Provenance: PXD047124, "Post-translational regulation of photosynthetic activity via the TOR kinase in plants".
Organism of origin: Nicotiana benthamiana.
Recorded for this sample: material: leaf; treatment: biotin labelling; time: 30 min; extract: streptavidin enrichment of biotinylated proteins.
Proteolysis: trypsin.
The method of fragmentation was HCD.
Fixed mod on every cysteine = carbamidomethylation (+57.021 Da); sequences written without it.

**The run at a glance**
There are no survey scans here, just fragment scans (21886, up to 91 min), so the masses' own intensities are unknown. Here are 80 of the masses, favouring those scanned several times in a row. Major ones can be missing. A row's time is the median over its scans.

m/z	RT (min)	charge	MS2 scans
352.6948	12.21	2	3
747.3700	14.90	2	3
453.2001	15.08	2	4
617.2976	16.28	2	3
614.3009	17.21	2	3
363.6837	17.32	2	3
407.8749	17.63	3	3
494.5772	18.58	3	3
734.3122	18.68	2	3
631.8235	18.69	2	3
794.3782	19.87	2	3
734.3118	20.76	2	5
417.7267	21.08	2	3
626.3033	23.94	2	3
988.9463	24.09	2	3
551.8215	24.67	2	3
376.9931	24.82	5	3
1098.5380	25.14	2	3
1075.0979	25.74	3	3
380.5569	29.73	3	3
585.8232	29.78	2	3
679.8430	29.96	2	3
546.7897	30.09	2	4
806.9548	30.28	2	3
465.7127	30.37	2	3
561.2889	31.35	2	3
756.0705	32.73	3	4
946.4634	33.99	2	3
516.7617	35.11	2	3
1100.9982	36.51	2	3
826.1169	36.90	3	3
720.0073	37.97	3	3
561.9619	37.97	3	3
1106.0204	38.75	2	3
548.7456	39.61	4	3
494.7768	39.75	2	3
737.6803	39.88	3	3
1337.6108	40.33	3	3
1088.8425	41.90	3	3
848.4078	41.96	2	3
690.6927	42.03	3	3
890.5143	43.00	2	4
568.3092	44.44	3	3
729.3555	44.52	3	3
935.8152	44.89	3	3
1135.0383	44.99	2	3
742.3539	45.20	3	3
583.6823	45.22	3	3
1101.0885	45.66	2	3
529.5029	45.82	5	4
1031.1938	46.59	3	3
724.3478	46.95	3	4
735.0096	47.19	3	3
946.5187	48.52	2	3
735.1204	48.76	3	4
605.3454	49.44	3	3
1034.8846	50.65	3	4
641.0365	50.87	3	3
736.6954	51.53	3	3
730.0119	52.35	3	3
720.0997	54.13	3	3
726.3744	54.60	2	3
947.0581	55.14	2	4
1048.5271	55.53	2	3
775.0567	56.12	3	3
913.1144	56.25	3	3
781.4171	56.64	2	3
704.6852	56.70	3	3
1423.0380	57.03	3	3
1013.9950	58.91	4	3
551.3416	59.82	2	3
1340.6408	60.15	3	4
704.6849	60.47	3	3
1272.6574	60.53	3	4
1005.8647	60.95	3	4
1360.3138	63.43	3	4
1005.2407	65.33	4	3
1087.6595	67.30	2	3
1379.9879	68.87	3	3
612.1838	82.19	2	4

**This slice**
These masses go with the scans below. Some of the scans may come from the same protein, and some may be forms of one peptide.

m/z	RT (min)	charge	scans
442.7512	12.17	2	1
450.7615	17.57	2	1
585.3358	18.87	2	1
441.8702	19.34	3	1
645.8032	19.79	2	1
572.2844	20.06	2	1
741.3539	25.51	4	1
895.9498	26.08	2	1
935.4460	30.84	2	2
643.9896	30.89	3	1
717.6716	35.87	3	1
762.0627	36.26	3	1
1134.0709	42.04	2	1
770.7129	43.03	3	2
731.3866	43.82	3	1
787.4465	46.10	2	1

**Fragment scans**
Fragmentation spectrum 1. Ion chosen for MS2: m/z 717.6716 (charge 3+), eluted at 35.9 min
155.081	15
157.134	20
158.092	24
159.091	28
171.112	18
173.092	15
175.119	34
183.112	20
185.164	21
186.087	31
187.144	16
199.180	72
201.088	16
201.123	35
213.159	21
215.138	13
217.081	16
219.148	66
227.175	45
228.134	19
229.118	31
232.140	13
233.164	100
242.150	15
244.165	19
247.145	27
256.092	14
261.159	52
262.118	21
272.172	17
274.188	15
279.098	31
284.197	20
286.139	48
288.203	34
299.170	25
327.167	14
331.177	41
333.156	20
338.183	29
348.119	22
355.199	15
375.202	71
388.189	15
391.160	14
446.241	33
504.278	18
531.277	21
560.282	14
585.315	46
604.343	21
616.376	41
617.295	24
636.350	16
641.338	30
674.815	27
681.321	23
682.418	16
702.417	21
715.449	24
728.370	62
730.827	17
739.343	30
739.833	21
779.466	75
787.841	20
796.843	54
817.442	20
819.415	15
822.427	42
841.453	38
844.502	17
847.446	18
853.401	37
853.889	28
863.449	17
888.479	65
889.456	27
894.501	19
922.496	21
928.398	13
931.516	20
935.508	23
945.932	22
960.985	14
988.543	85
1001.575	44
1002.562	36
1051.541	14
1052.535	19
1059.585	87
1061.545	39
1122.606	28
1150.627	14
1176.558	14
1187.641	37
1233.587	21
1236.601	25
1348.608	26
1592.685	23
Best hit: LFNAIDEN(deam)GDGYLSHSELR, probability 99%
Explained peaks: {"y1-NH3": 158.092, "y1": 175.119, "a2": 233.164, "b2": 261.159, "y2": 288.203, "NAI internal": 299.170, "FNA internal": 333.156, "LSH internal": 338.183, "b3": 375.202, "b4": 446.241, "y4": 504.278, "y9++": 531.277, "y11++": 617.295, "y5": 641.338, "y12++": 674.815, "y6": 728.370, "y13-NH3++": 730.827, "y13++": 739.343, "y14-H2O++": 787.841, "y14++": 796.843, "y7": 841.453, "y15++": 853.401, "y17++": 945.932, "y9": 1061.545, "y10": 1176.558, "y11": 1233.587, "y12": 1348.608, "y14": 1592.685}

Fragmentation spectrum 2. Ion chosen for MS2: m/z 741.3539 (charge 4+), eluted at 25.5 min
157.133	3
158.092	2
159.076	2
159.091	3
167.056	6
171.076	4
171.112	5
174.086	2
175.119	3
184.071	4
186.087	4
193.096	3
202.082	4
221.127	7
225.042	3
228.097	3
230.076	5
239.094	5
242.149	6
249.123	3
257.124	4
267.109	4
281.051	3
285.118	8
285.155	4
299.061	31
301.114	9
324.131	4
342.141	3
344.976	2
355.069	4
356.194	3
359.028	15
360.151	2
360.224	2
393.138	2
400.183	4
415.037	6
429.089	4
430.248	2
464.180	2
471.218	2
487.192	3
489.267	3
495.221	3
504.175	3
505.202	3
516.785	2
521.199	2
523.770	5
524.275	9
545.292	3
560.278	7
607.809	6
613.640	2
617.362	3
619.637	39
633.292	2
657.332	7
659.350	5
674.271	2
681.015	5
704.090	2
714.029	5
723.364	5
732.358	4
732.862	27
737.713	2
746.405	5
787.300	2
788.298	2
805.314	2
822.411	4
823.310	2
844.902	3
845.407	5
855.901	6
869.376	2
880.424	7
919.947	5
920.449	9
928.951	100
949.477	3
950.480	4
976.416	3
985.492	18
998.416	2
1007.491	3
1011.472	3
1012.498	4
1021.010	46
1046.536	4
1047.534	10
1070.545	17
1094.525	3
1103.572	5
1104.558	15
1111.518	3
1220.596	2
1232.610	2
Best hit: GGSTGYDNAVALPAGGRGDEEELEKENVK, probability 99%
Explained peaks: {"NA-CO internal": 158.092, "TG internal": 159.076, "AV internal": 171.112, "a3": 174.086, "b3-H2O": 184.071, "NA internal": 186.087, "b3": 202.082, "DN internal": 230.076, "AVA internal": 242.149, "b4-H2O": 285.118, "NAV internal": 285.155, "DNA internal": 301.114, "b5-H2O": 342.141, "NAVA internal": 356.194, "b5": 360.151, "y3": 360.224, "YDN internal": 393.138, "DNAV internal": 400.183, "y7++": 430.248, "YDNA internal": 464.180, "y4": 489.267, "b6-H2O": 505.202, "y5": 617.362, "y17+++": 619.637, "y18+++": 657.332, "y19+++": 681.015, "y20+++": 714.029, "y21+++": 737.713, "y6": 746.405, "b9-H2O": 805.314, "b9": 823.310, "y15++": 844.902, "y15++ iso1": 845.407, "y16++": 880.424, "y17-H2O++": 919.947, "y17-NH3++": 920.449, "y17++": 928.951, "y18++": 985.492, "y19-NH3++": 1012.498, "y19++": 1021.010, "y20++": 1070.545, "y23++": 1220.596}

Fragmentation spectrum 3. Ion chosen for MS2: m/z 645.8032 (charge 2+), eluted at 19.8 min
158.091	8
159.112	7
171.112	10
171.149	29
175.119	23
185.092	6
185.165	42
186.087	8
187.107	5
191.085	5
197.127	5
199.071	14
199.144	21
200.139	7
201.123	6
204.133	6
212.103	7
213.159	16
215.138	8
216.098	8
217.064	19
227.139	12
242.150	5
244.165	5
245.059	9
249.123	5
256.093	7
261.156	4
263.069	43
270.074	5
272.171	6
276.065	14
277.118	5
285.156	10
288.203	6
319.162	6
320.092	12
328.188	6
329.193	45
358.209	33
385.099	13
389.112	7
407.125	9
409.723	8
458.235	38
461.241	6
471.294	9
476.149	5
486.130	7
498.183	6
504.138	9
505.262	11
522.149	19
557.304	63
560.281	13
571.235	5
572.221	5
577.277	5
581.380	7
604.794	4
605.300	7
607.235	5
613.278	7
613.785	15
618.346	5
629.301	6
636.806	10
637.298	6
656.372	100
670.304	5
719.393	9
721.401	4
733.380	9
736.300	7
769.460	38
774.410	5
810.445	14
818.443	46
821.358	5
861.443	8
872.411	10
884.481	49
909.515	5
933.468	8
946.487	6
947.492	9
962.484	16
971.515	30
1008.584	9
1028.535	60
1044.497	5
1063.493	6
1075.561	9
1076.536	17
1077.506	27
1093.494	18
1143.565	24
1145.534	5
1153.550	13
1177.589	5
Best hit: M(ox)DGSDIVVEGPR, probability 99%
Explained peaks: {"y1-NH3": 158.091, "VV-CO internal": 171.149, "y1": 175.119, "b2-CH4SO": 199.071, "VV internal": 199.144, "b2-H2O": 245.059, "b3-CH4SO": 256.093, "b2": 263.069, "y2": 272.171, "b3": 320.092, "y3": 329.193, "b4-H2O": 389.112, "b4": 407.125, "y4": 458.235, "b5-H2O": 504.138, "b5": 522.149, "y5": 557.304, "b6-CH4SO": 571.235, "y6": 656.372, "b7-CH4SO": 670.304, "y7": 769.460, "y8": 884.481, "y9": 971.515, "y10": 1028.535, "y11": 1143.565}
Further peaks fit a co-eluting peptide: IVDNETISVDGK/2 at m/z 645.33, with y2 204.133, b2 213.159, y3 319.162, b3 328.188, y5 505.262, y6 618.346, y7 719.393, y9 962.484, y10 1077.506

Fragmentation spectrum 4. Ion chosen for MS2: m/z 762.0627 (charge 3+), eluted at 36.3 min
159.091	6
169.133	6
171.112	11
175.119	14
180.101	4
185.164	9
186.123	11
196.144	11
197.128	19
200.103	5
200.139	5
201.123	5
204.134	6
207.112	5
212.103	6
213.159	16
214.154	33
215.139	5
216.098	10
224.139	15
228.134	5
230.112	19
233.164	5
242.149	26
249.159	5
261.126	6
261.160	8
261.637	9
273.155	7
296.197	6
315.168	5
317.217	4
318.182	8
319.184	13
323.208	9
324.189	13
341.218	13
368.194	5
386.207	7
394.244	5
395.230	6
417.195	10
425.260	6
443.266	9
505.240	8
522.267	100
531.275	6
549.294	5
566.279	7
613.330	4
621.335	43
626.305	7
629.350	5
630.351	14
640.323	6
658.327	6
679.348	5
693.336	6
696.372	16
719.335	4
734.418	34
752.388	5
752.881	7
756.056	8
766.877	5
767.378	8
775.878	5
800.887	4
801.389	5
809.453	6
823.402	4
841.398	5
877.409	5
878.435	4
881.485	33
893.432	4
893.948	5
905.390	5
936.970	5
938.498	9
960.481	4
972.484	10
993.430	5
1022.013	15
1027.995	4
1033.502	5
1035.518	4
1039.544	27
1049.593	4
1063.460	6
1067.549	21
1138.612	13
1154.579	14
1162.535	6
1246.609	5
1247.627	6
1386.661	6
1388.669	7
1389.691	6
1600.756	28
Best hit: QLVASGKPDSFSGEFLVPSYR, probability 90%
Explained peaks: {"VP-CO internal": 169.133, "VA internal": 171.112, "y1": 175.119, "LV-CO internal": 185.164, "GK internal": 186.123, "VP internal": 197.128, "LV internal": 213.159, "a2": 214.154, "ASG internal": 216.098, "b2-H2O": 224.139, "FL-CO internal": 233.164, "b2": 242.149, "FL internal": 261.160, "y4++": 261.637, "SGK internal": 273.155, "VASG internal": 315.168, "b3-H2O": 323.208, "b3-NH3": 324.189, "b3": 341.218, "b4-H2O": 394.244, "b4-NH3": 395.230, "y4-NH3": 505.240, "y4": 522.267, "y5": 621.335, "b14-H2O++": 693.336, "y6": 734.418, "precursor-H2O+++": 756.056, "b15-H2O++": 766.877, "b15-H2O++ iso1": 767.378, "b15++": 775.878, "y14++": 800.887, "y14++ iso1": 801.389, "y7": 881.485, "y16++": 893.432, "y17++": 936.970, "y18++": 972.484, "y19++": 1022.013, "y9": 1067.549, "y10": 1154.579, "b14-NH3": 1386.661, "y12": 1388.669, "y14": 1600.756}

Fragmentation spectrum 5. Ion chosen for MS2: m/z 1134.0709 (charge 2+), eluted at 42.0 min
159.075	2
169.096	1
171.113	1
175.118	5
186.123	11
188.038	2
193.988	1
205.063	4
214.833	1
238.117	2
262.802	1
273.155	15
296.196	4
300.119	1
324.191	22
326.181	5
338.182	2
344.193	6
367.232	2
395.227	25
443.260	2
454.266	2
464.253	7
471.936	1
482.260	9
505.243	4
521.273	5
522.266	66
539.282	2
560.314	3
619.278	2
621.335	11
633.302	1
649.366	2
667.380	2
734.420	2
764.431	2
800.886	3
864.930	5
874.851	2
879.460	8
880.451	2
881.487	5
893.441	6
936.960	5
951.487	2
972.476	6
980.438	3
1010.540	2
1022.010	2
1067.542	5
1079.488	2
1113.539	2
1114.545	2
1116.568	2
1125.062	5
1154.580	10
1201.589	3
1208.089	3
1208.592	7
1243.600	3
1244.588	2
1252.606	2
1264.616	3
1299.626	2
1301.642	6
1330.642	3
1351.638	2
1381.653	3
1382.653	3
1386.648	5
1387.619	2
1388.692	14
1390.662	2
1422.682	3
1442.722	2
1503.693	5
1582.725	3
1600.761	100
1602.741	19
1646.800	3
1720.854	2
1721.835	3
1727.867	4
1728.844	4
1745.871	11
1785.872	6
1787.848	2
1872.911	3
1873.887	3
Against scan 4, the neutral mass is about 17.04 Da lighter. The peaks in common include that scan's y10, y12, y14, y14++, y16++, y17++, y18++ and y19++.
Best hit: (pyro)-QLVASGKPDSFSGEFLVPSYR, probability 99%
Explained peaks: {"AS internal": 159.075, "VA internal": 171.113, "y1": 175.118, "GK internal": 186.123, "SGK internal": 273.155, "a3": 296.196, "PDS internal": 300.119, "b3": 324.191, "y2": 338.182, "ASGK internal": 344.193, "a4": 367.232, "b4": 395.227, "a5": 454.266, "b5-H2O": 464.253, "b5": 482.260, "y4-NH3": 505.243, "b6-H2O": 521.273, "y4": 522.266, "b6": 539.282, "y5": 621.335, "b7-H2O": 649.366, "b7": 667.380, "y6": 734.420, "b8": 764.431, "y14++": 800.886, "y15++": 864.930, "b9": 879.460, "y7": 881.487, "y16++": 893.441, "y17++": 936.960, "y18++": 972.476, "y8": 1010.540, "y19++": 1022.010, "y9": 1067.542, "precursor-H2O++": 1125.062, "y10": 1154.580, "y11": 1301.642, "b14": 1386.648, "y12": 1388.692, "y13": 1503.693, "y14": 1600.761, "b16": 1646.800, "b17-H2O": 1727.867, "y15": 1728.844, "b17": 1745.871, "y16": 1785.872, "y17": 1872.911}

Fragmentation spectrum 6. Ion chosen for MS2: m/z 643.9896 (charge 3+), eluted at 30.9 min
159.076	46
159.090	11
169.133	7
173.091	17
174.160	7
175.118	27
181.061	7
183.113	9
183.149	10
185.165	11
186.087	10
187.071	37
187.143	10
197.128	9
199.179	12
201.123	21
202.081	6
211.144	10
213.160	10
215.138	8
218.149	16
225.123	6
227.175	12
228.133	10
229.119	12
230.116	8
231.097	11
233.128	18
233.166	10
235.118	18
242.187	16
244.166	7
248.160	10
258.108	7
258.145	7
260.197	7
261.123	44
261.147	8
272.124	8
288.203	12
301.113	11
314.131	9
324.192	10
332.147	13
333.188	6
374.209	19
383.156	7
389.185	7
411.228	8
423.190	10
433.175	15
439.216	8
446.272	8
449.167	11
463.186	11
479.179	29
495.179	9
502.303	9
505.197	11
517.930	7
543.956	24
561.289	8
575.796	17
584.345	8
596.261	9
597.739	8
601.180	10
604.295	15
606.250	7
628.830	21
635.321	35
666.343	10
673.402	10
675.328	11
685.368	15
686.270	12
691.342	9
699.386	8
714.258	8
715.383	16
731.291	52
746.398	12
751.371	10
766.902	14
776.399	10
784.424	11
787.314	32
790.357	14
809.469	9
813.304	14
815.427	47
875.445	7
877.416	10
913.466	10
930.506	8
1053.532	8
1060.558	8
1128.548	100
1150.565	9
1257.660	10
Best hit: DANPYLKPLQDAEEQAK, probability 99%
Explained peaks: {"a2": 159.076, "b2": 187.071, "y2-NH3": 201.123, "y2": 218.149, "b3": 301.113, "PYL internal": 374.209, "PYLK internal": 502.303, "y14+++": 543.956, "y5": 604.295, "y11++": 628.830, "y6": 675.328, "y12++": 685.368, "y13++": 766.902, "y7": 790.357, "y14++": 815.427, "y10": 1128.548}

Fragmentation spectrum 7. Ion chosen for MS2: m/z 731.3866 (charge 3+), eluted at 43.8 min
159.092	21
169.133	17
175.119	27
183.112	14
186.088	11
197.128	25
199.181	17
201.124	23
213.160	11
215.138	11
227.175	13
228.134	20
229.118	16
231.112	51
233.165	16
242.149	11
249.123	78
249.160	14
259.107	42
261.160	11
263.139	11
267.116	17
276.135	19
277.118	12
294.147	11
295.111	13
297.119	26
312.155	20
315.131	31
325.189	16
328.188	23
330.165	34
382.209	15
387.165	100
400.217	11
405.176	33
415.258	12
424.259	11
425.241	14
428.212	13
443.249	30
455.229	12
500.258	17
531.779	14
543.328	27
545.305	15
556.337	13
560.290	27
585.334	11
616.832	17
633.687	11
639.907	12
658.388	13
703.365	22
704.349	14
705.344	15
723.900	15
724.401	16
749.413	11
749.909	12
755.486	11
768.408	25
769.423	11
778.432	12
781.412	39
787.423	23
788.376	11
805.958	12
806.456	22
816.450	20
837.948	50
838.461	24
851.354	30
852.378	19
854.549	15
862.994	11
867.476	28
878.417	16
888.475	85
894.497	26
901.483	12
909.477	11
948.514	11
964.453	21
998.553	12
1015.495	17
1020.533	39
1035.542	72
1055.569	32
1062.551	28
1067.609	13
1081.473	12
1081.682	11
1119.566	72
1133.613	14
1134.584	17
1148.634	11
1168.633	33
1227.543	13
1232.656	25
Best hit: EFQIIDTLIGPSLKDEVM(ox)K, probability 99%
Explained peaks: {"a2": 249.123, "b2-H2O": 259.107, "y2-H2O": 276.135, "b2": 277.118, "y2": 294.147, "IDT-H2O internal": 312.155, "IDT internal": 330.165, "b3-H2O": 387.165, "b3": 405.176, "IIDT internal": 443.249, "y9++": 531.779, "y10++": 560.290, "y11++": 616.832, "y13++": 723.900, "y13++ iso1": 724.401, "y14-CH4SO++": 749.413, "y14-CH4SO++ iso1": 749.909, "b14++": 778.432, "y14++": 781.412, "y15-CH4SO++": 805.958, "y15-CH4SO++ iso1": 806.456, "y15++": 837.948, "y16++": 894.497, "y9-CH4SO": 998.553, "b9-H2O": 1055.569, "y9": 1062.551, "y10": 1119.566, "y11": 1232.656}

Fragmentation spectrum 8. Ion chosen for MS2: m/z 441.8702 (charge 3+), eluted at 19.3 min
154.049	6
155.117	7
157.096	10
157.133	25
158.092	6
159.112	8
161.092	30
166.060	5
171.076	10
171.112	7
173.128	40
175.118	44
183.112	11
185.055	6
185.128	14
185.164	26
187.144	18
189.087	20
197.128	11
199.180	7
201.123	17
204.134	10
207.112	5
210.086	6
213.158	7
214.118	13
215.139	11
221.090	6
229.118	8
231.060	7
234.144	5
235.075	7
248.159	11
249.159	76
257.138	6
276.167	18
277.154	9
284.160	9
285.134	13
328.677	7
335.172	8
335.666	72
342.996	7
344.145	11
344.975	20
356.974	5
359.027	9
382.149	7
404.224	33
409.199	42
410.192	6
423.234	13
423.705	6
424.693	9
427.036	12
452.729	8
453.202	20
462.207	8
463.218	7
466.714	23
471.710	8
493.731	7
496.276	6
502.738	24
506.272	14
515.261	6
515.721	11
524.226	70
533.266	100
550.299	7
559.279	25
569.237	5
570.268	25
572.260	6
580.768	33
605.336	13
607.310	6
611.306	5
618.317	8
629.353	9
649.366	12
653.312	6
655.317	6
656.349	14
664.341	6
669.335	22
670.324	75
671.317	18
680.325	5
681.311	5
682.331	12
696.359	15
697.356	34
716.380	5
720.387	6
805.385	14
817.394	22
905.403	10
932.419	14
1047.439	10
Best hit: YLDDFHEQTR, probability 99%
Explained peaks: {"y1-NH3": 158.092, "y1": 175.118, "LD-CO internal": 201.123, "LD internal": 229.118, "DD internal": 231.060, "a2": 249.159, "FH-CO internal": 257.138, "y2": 276.167, "b2": 277.154, "FH internal": 285.134, "y5++": 335.666, "LDD internal": 344.145, "y3": 404.224, "y6++": 409.199, "y7++": 466.714, "y4-H2O": 515.261, "b8-H2O++": 515.721, "y8++": 524.226, "y4": 533.266, "y9-NH3++": 572.260, "y9++": 580.768, "y5": 670.324, "y6": 817.394, "y7": 932.419, "y8": 1047.439}

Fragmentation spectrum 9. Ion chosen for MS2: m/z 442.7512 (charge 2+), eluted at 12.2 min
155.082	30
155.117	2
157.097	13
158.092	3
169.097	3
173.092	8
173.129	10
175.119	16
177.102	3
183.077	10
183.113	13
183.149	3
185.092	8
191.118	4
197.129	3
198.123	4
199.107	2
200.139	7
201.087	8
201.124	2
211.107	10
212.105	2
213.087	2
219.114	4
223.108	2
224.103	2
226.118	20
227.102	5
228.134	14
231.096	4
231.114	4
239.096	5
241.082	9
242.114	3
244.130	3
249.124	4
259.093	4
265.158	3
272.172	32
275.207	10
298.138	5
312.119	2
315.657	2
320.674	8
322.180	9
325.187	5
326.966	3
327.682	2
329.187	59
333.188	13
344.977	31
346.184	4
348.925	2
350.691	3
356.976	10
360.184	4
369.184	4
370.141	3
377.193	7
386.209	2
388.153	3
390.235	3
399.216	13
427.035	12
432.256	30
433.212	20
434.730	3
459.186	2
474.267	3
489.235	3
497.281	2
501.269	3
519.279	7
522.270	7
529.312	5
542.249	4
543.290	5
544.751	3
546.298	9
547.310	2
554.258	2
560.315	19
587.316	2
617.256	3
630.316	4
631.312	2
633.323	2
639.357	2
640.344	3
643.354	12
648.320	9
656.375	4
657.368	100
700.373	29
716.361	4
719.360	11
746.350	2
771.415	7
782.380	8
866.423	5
Best hit: INPQVASR, probability 99%
Explained peaks: {"y1-NH3": 158.092, "y1": 175.119, "a2": 200.139, "b2-NH3": 211.107, "b2": 228.134, "y6-NH3++": 320.674, "b3": 325.187, "y6++": 329.187, "y3": 333.188, "y7++": 386.209, "y4": 432.256, "y5-NH3": 543.290, "y5": 560.315, "y6-H2O": 639.357, "y6-NH3": 640.344, "y6": 657.368, "y7": 771.415}

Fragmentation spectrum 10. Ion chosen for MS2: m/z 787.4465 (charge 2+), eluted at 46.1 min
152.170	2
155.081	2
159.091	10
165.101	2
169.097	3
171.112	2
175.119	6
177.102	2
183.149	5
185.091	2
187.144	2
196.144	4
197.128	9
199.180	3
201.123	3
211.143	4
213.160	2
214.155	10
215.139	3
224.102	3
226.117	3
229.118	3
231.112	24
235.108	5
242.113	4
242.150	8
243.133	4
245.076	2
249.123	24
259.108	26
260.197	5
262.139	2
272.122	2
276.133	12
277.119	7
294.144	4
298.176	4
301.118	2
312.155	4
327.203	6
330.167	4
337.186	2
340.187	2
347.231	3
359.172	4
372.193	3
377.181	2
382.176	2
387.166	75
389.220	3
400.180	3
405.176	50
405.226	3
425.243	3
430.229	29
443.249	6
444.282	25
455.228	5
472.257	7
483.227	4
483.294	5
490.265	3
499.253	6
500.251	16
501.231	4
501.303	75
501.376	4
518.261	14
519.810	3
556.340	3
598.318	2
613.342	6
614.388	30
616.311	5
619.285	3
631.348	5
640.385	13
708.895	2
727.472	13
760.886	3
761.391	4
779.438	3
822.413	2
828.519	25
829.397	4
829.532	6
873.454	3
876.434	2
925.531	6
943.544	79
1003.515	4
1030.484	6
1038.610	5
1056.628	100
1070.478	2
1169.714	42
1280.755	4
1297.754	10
Against scan 7, this peptide measures about 618.26 Da lighter. Recurring here: scan 7's b2 and b3. Shifted by that mass: that scan's y9 to 444.282 (y4 here), y10 to 501.303 (y5 here), y11 to 614.388 (y6 here).
Best hit: EFQIIDTLIGPSLK, probability 99%
Explained peaks: {"GP internal": 155.081, "IG internal": 171.112, "PS internal": 185.091, "TL-CO internal": 187.144, "TL-H2O internal": 197.128, "SL internal": 201.123, "QI-CO internal": 214.155, "TL internal": 215.139, "GPS-H2O internal": 224.102, "ID internal": 229.118, "GPS internal": 242.113, "QI internal": 242.150, "a2": 249.123, "b2-H2O": 259.108, "y2": 260.197, "FQ internal": 276.133, "b2": 277.119, "PSL internal": 298.176, "IDT-H2O internal": 312.155, "IDT internal": 330.167, "y3": 347.231, "a3": 377.181, "b3-H2O": 387.166, "FQI internal": 389.220, "b3": 405.176, "IIDT internal": 443.249, "y4": 444.282, "y5-H2O": 483.294, "a4": 490.265, "b4-H2O": 500.251, "b4-NH3": 501.231, "y5": 501.303, "b4": 518.261, "y10-H2O++": 519.810, "y6": 614.388, "b5": 631.348, "y12-H2O++": 640.385, "y7": 727.472, "y8": 828.519, "y9-H2O": 925.531, "y9": 943.544, "y10": 1056.628, "y11": 1169.714, "y12-NH3": 1280.755}

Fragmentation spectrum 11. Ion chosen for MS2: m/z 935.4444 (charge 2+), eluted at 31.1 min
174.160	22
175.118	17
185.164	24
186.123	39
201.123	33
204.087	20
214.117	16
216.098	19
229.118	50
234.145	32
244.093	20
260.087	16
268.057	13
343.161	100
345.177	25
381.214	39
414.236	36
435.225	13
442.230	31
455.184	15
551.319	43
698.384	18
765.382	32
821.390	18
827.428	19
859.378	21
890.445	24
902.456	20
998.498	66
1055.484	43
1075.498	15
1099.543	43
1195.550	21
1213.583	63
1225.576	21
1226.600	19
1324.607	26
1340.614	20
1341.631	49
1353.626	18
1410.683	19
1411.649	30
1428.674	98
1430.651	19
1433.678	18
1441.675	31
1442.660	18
Best hit: VENVSQNTGNEFGLFSK, probability 90%
Explained peaks: {"NV-CO internal": 186.123, "a2": 201.123, "NV internal": 214.117, "SQ internal": 216.098, "b2": 229.118, "y2": 234.145, "EN internal": 244.093, "b3": 343.161, "y3": 381.214, "a4": 414.236, "b4": 442.230, "y5": 551.319, "y6": 698.384, "y15++": 821.390, "y7": 827.428, "y9": 998.498, "y10": 1099.543, "y11": 1213.583, "y12-NH3": 1324.607, "y12": 1341.631, "y13-NH3": 1411.649, "y13": 1428.674}

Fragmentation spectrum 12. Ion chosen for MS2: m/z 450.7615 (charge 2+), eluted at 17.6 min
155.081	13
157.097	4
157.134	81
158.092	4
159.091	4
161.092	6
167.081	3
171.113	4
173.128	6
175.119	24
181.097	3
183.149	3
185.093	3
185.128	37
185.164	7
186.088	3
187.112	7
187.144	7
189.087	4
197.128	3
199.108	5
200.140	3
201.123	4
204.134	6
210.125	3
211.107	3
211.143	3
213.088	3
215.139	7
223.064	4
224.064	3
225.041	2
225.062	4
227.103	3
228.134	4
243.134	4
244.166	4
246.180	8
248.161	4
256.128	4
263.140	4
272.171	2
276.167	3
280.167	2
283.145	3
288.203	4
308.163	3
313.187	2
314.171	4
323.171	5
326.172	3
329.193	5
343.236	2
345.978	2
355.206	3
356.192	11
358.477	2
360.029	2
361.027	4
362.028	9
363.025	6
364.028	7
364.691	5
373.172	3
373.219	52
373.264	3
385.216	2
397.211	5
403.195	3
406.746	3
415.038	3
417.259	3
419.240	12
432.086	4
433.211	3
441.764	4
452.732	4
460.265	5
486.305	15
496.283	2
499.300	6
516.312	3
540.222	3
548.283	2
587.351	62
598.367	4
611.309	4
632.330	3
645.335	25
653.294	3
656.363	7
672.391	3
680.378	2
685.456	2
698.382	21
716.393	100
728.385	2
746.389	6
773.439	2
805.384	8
Best hit: ALETLPTR, probability 99%
Explained peaks: {"a2": 157.134, "y1-NH3": 158.092, "PT-CO internal": 171.113, "y1": 175.119, "PT-H2O internal": 181.097, "LP-CO internal": 183.149, "b2": 185.128, "TL-CO internal": 187.144, "TL-H2O internal": 197.128, "PT internal": 199.108, "LP internal": 211.143, "TL internal": 215.139, "LE internal": 243.134, "y2": 276.167, "b3": 314.171, "y3-H2O": 355.206, "y3-NH3": 356.192, "y3": 373.219, "b4-H2O": 397.211, "y4": 486.305, "y5": 587.351, "y6-H2O": 698.382, "y6": 716.393}

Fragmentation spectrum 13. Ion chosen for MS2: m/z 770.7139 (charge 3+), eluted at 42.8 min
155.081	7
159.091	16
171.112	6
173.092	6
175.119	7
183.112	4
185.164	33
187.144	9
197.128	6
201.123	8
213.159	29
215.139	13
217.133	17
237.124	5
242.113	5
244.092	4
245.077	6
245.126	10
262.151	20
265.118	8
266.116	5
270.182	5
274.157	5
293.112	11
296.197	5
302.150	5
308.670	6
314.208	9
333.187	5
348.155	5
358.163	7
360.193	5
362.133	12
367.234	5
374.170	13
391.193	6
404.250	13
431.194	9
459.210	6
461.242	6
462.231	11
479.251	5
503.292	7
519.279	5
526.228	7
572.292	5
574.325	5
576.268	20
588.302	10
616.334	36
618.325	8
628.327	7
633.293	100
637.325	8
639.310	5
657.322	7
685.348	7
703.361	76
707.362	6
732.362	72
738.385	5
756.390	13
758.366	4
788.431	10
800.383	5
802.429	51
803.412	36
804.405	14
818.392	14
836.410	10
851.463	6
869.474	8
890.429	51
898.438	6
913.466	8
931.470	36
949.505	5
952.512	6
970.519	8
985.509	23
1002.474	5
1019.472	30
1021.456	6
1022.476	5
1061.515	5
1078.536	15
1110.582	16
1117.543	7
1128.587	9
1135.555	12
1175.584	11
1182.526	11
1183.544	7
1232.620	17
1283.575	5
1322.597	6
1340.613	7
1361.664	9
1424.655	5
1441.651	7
Best hit: LTYTLDEIEGPFEVSPDGTVK, probability 90%
Explained peaks: {"a2": 187.144, "b2-H2O": 197.128, "b2": 215.139, "GPF internal": 302.150, "y6++": 308.670, "LDE internal": 358.163, "b3-H2O": 360.193, "PFE internal": 374.170, "y4": 404.250, "EGPF internal": 431.194, "TLDE internal": 459.210, "b4-H2O": 461.242, "b4": 479.251, "y5": 519.279, "b5-H2O": 574.325, "y11++": 588.302, "y6": 616.334, "PFEVSP internal": 657.322, "y7-H2O": 685.348, "y7": 703.361, "b6": 707.362, "y8": 802.429, "b7-H2O": 818.392, "b7": 836.410, "y9-H2O": 913.466, "y9": 931.470, "b8": 949.505, "y10-NH3": 1061.515, "b9": 1078.536, "b10-H2O": 1117.543, "b10": 1135.555, "y11": 1175.584, "b11": 1232.620, "y13": 1361.664}

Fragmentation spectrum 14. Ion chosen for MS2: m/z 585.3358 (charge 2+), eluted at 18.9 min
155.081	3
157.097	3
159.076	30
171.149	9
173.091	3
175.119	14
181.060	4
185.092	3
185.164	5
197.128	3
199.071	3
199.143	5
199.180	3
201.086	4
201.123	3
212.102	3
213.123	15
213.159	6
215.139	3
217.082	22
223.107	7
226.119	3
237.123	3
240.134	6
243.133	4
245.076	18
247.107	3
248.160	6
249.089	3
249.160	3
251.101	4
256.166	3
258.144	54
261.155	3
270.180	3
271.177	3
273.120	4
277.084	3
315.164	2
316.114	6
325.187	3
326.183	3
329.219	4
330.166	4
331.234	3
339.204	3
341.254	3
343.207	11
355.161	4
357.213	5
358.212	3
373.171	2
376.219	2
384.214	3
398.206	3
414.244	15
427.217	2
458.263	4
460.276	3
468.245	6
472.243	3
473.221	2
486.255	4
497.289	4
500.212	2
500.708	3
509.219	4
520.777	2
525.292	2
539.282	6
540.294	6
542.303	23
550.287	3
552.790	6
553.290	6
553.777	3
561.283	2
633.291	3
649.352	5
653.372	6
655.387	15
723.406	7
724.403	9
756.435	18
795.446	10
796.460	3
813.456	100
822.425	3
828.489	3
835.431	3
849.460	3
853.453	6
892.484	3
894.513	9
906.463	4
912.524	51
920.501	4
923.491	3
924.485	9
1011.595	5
Best hit: SAVVGTIQAPAR, probability 99%
Explained peaks: {"VG internal": 157.097, "b2": 159.076, "VV-CO internal": 171.149, "y1": 175.119, "TI-H2O internal": 197.128, "VV internal": 199.143, "TI internal": 215.139, "b3-H2O": 240.134, "VVG internal": 256.166, "b3": 258.144, "AVV internal": 270.180, "y3-NH3": 326.183, "a4": 329.219, "b4-H2O": 339.204, "y3": 343.207, "b4": 357.213, "y4": 414.244, "y5": 542.303, "y6": 655.387, "y8-H2O": 795.446, "y8": 813.456, "y9-H2O": 894.513, "y9": 912.524, "y10": 1011.595}

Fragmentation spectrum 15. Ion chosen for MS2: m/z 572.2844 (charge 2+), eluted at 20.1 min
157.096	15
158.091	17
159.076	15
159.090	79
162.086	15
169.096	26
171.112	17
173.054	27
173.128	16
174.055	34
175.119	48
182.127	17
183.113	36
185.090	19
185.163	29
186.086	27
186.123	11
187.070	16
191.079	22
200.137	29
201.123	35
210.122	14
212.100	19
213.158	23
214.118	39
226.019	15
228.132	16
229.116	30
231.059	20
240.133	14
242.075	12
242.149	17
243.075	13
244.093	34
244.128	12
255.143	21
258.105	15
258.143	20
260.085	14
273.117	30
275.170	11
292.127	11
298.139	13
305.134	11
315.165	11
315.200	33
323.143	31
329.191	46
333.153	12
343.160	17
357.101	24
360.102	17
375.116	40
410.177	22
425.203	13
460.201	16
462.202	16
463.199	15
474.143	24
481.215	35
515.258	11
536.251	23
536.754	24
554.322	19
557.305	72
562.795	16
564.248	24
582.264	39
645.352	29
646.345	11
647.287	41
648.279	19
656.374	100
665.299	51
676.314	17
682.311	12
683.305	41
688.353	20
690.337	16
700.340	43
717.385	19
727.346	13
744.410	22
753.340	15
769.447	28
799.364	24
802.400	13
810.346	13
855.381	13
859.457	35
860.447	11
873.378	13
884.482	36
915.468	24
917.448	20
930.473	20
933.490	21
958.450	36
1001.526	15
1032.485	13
Against scan 3, this peptide measures about 147.04 Da lighter. Shared peaks include that scan's y1, y3, y5, y6, y7 and y8. Shifted by that mass: that scan's b3 to 173.054 (b2 here), b4 to 260.085 (b3 here), b5 to 375.116 (b4 here).
Best hit: DGSDIVVEGPR, probability 99%
Explained peaks: {"y1-NH3": 158.091, "b2": 173.054, "y1": 175.119, "b3-H2O": 242.075, "y2-NH3": 255.143, "b3": 260.085, "y3": 329.191, "b4-H2O": 357.101, "b4": 375.116, "y5": 557.305, "y6": 656.374, "y7": 769.447, "y8": 884.482}

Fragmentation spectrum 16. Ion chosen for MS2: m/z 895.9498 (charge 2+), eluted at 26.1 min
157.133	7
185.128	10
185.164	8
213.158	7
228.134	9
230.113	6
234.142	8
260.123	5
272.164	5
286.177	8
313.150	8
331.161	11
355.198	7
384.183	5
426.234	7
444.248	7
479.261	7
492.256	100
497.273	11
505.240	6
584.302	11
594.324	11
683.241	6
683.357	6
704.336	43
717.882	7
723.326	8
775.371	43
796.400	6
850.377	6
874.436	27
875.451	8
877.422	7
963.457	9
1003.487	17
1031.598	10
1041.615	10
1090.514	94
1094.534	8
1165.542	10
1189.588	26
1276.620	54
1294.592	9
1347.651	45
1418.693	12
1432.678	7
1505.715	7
Best hit: LAASTASVSEVAPDPYGR, probability 60%; or LAASATSVSEVAPDPYGR, probability 15%
Explained peaks for the first candidate: {"a2": 157.133, "b2": 185.128, "AAS internal": 230.113, "AST internal": 260.123, "AAST internal": 331.161, "b5-H2O": 426.234, "b5": 444.248, "y4": 492.256, "b6-H2O": 497.273, "b7-H2O": 584.302, "y6": 704.336, "y7": 775.371, "y8": 874.436, "y9": 1003.487, "y10": 1090.514, "y11": 1189.588, "y12": 1276.620, "y13": 1347.651}

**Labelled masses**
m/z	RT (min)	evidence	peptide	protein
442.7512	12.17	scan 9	INPQVASR	Puromycin-sensitive aminopeptidase (A0A1U7X8T4)
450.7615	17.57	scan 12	ALETLPTR	Large ribosomal subunit protein uL10c (A0A1U7VU67)
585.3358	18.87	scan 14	SAVVGTIQAPAR	Large ribosomal subunit protein uL10c (A0A1U7VU67)
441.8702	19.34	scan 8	YLDDFHEQTR	Uncharacterized protein LOC104218248 (A0A1U7VFZ6)
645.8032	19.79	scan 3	M(ox)DGSDIVVEGPR	PGR5-like protein 1A, chloroplastic (A0A1U7WFU0)
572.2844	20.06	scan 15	DGSDIVVEGPR	PGR5-like protein 1A, chloroplastic (A0A1U7WFU0)
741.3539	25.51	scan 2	GGSTGYDNAVALPAGGRGDEEELEKENVK	psbO4
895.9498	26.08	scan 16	LAASTASVSEVAPDPYGR (uncertain)	-
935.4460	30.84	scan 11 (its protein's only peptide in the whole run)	VENVSQNTGNEFGLFSK	Phospate transporter (Q9ST22) (rests on one peptide)
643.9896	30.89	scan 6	DANPYLKPLQDAEEQAK	Ribonuclease (A0A1U7WAW0)
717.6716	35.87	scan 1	LFNAIDEN(deam)GDGYLSHSELR	Uncharacterized protein LOC104218248 (A0A1U7VFZ6)
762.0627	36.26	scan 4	QLVASGKPDSFSGEFLVPSYR	psbO4
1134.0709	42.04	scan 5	(pyro)-QLVASGKPDSFSGEFLVPSYR	psbO4
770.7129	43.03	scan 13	LTYTLDEIEGPFEVSPDGTVK	psbO4
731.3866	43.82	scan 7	EFQIIDTLIGPSLKDEVM(ox)K	Small ribosomal subunit protein uS5 (A0A1U7Y544)
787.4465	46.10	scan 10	EFQIIDTLIGPSLK	Small ribosomal subunit protein uS5 (A0A1U7Y544)

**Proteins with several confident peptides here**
- Scans 1 and 8: 2 peptides of Uncharacterized protein LOC104218248 (LOC104218248, A0A1U7VFZ6, Nicotiana sylvestris). These scans cover residues 300-318 and 385-394 of its 574 residues.
- Scans 2, 4, 5 and 13: 3 peptides of Oxygen-evolving enhancer protein 1, chloroplastic (psbO4, I0B7J4, Nicotiana benthamiana). These scans cover residues 167-187, 217-237 and 248-276 of its 333 residues.
- Scans 3 and 15: 2 peptides of PGR5-like protein 1A, chloroplastic (LOC104225944, A0A1U7WFU0, Nicotiana sylvestris). These scans cover residues 175-186 of its 328 residues.
- Scans 7 and 10: 2 peptides of Small ribosomal subunit protein uS5 (LOC104243561, A0A1U7Y544, Nicotiana sylvestris). These scans cover residues 74-92 of its 280 residues.
- Scans 12 and 14: 2 peptides of Large ribosomal subunit protein uL10c (LOC104220685, A0A1U7VU67, Nicotiana sylvestris). These scans cover residues 173-180 and 196-207 of its 227 residues.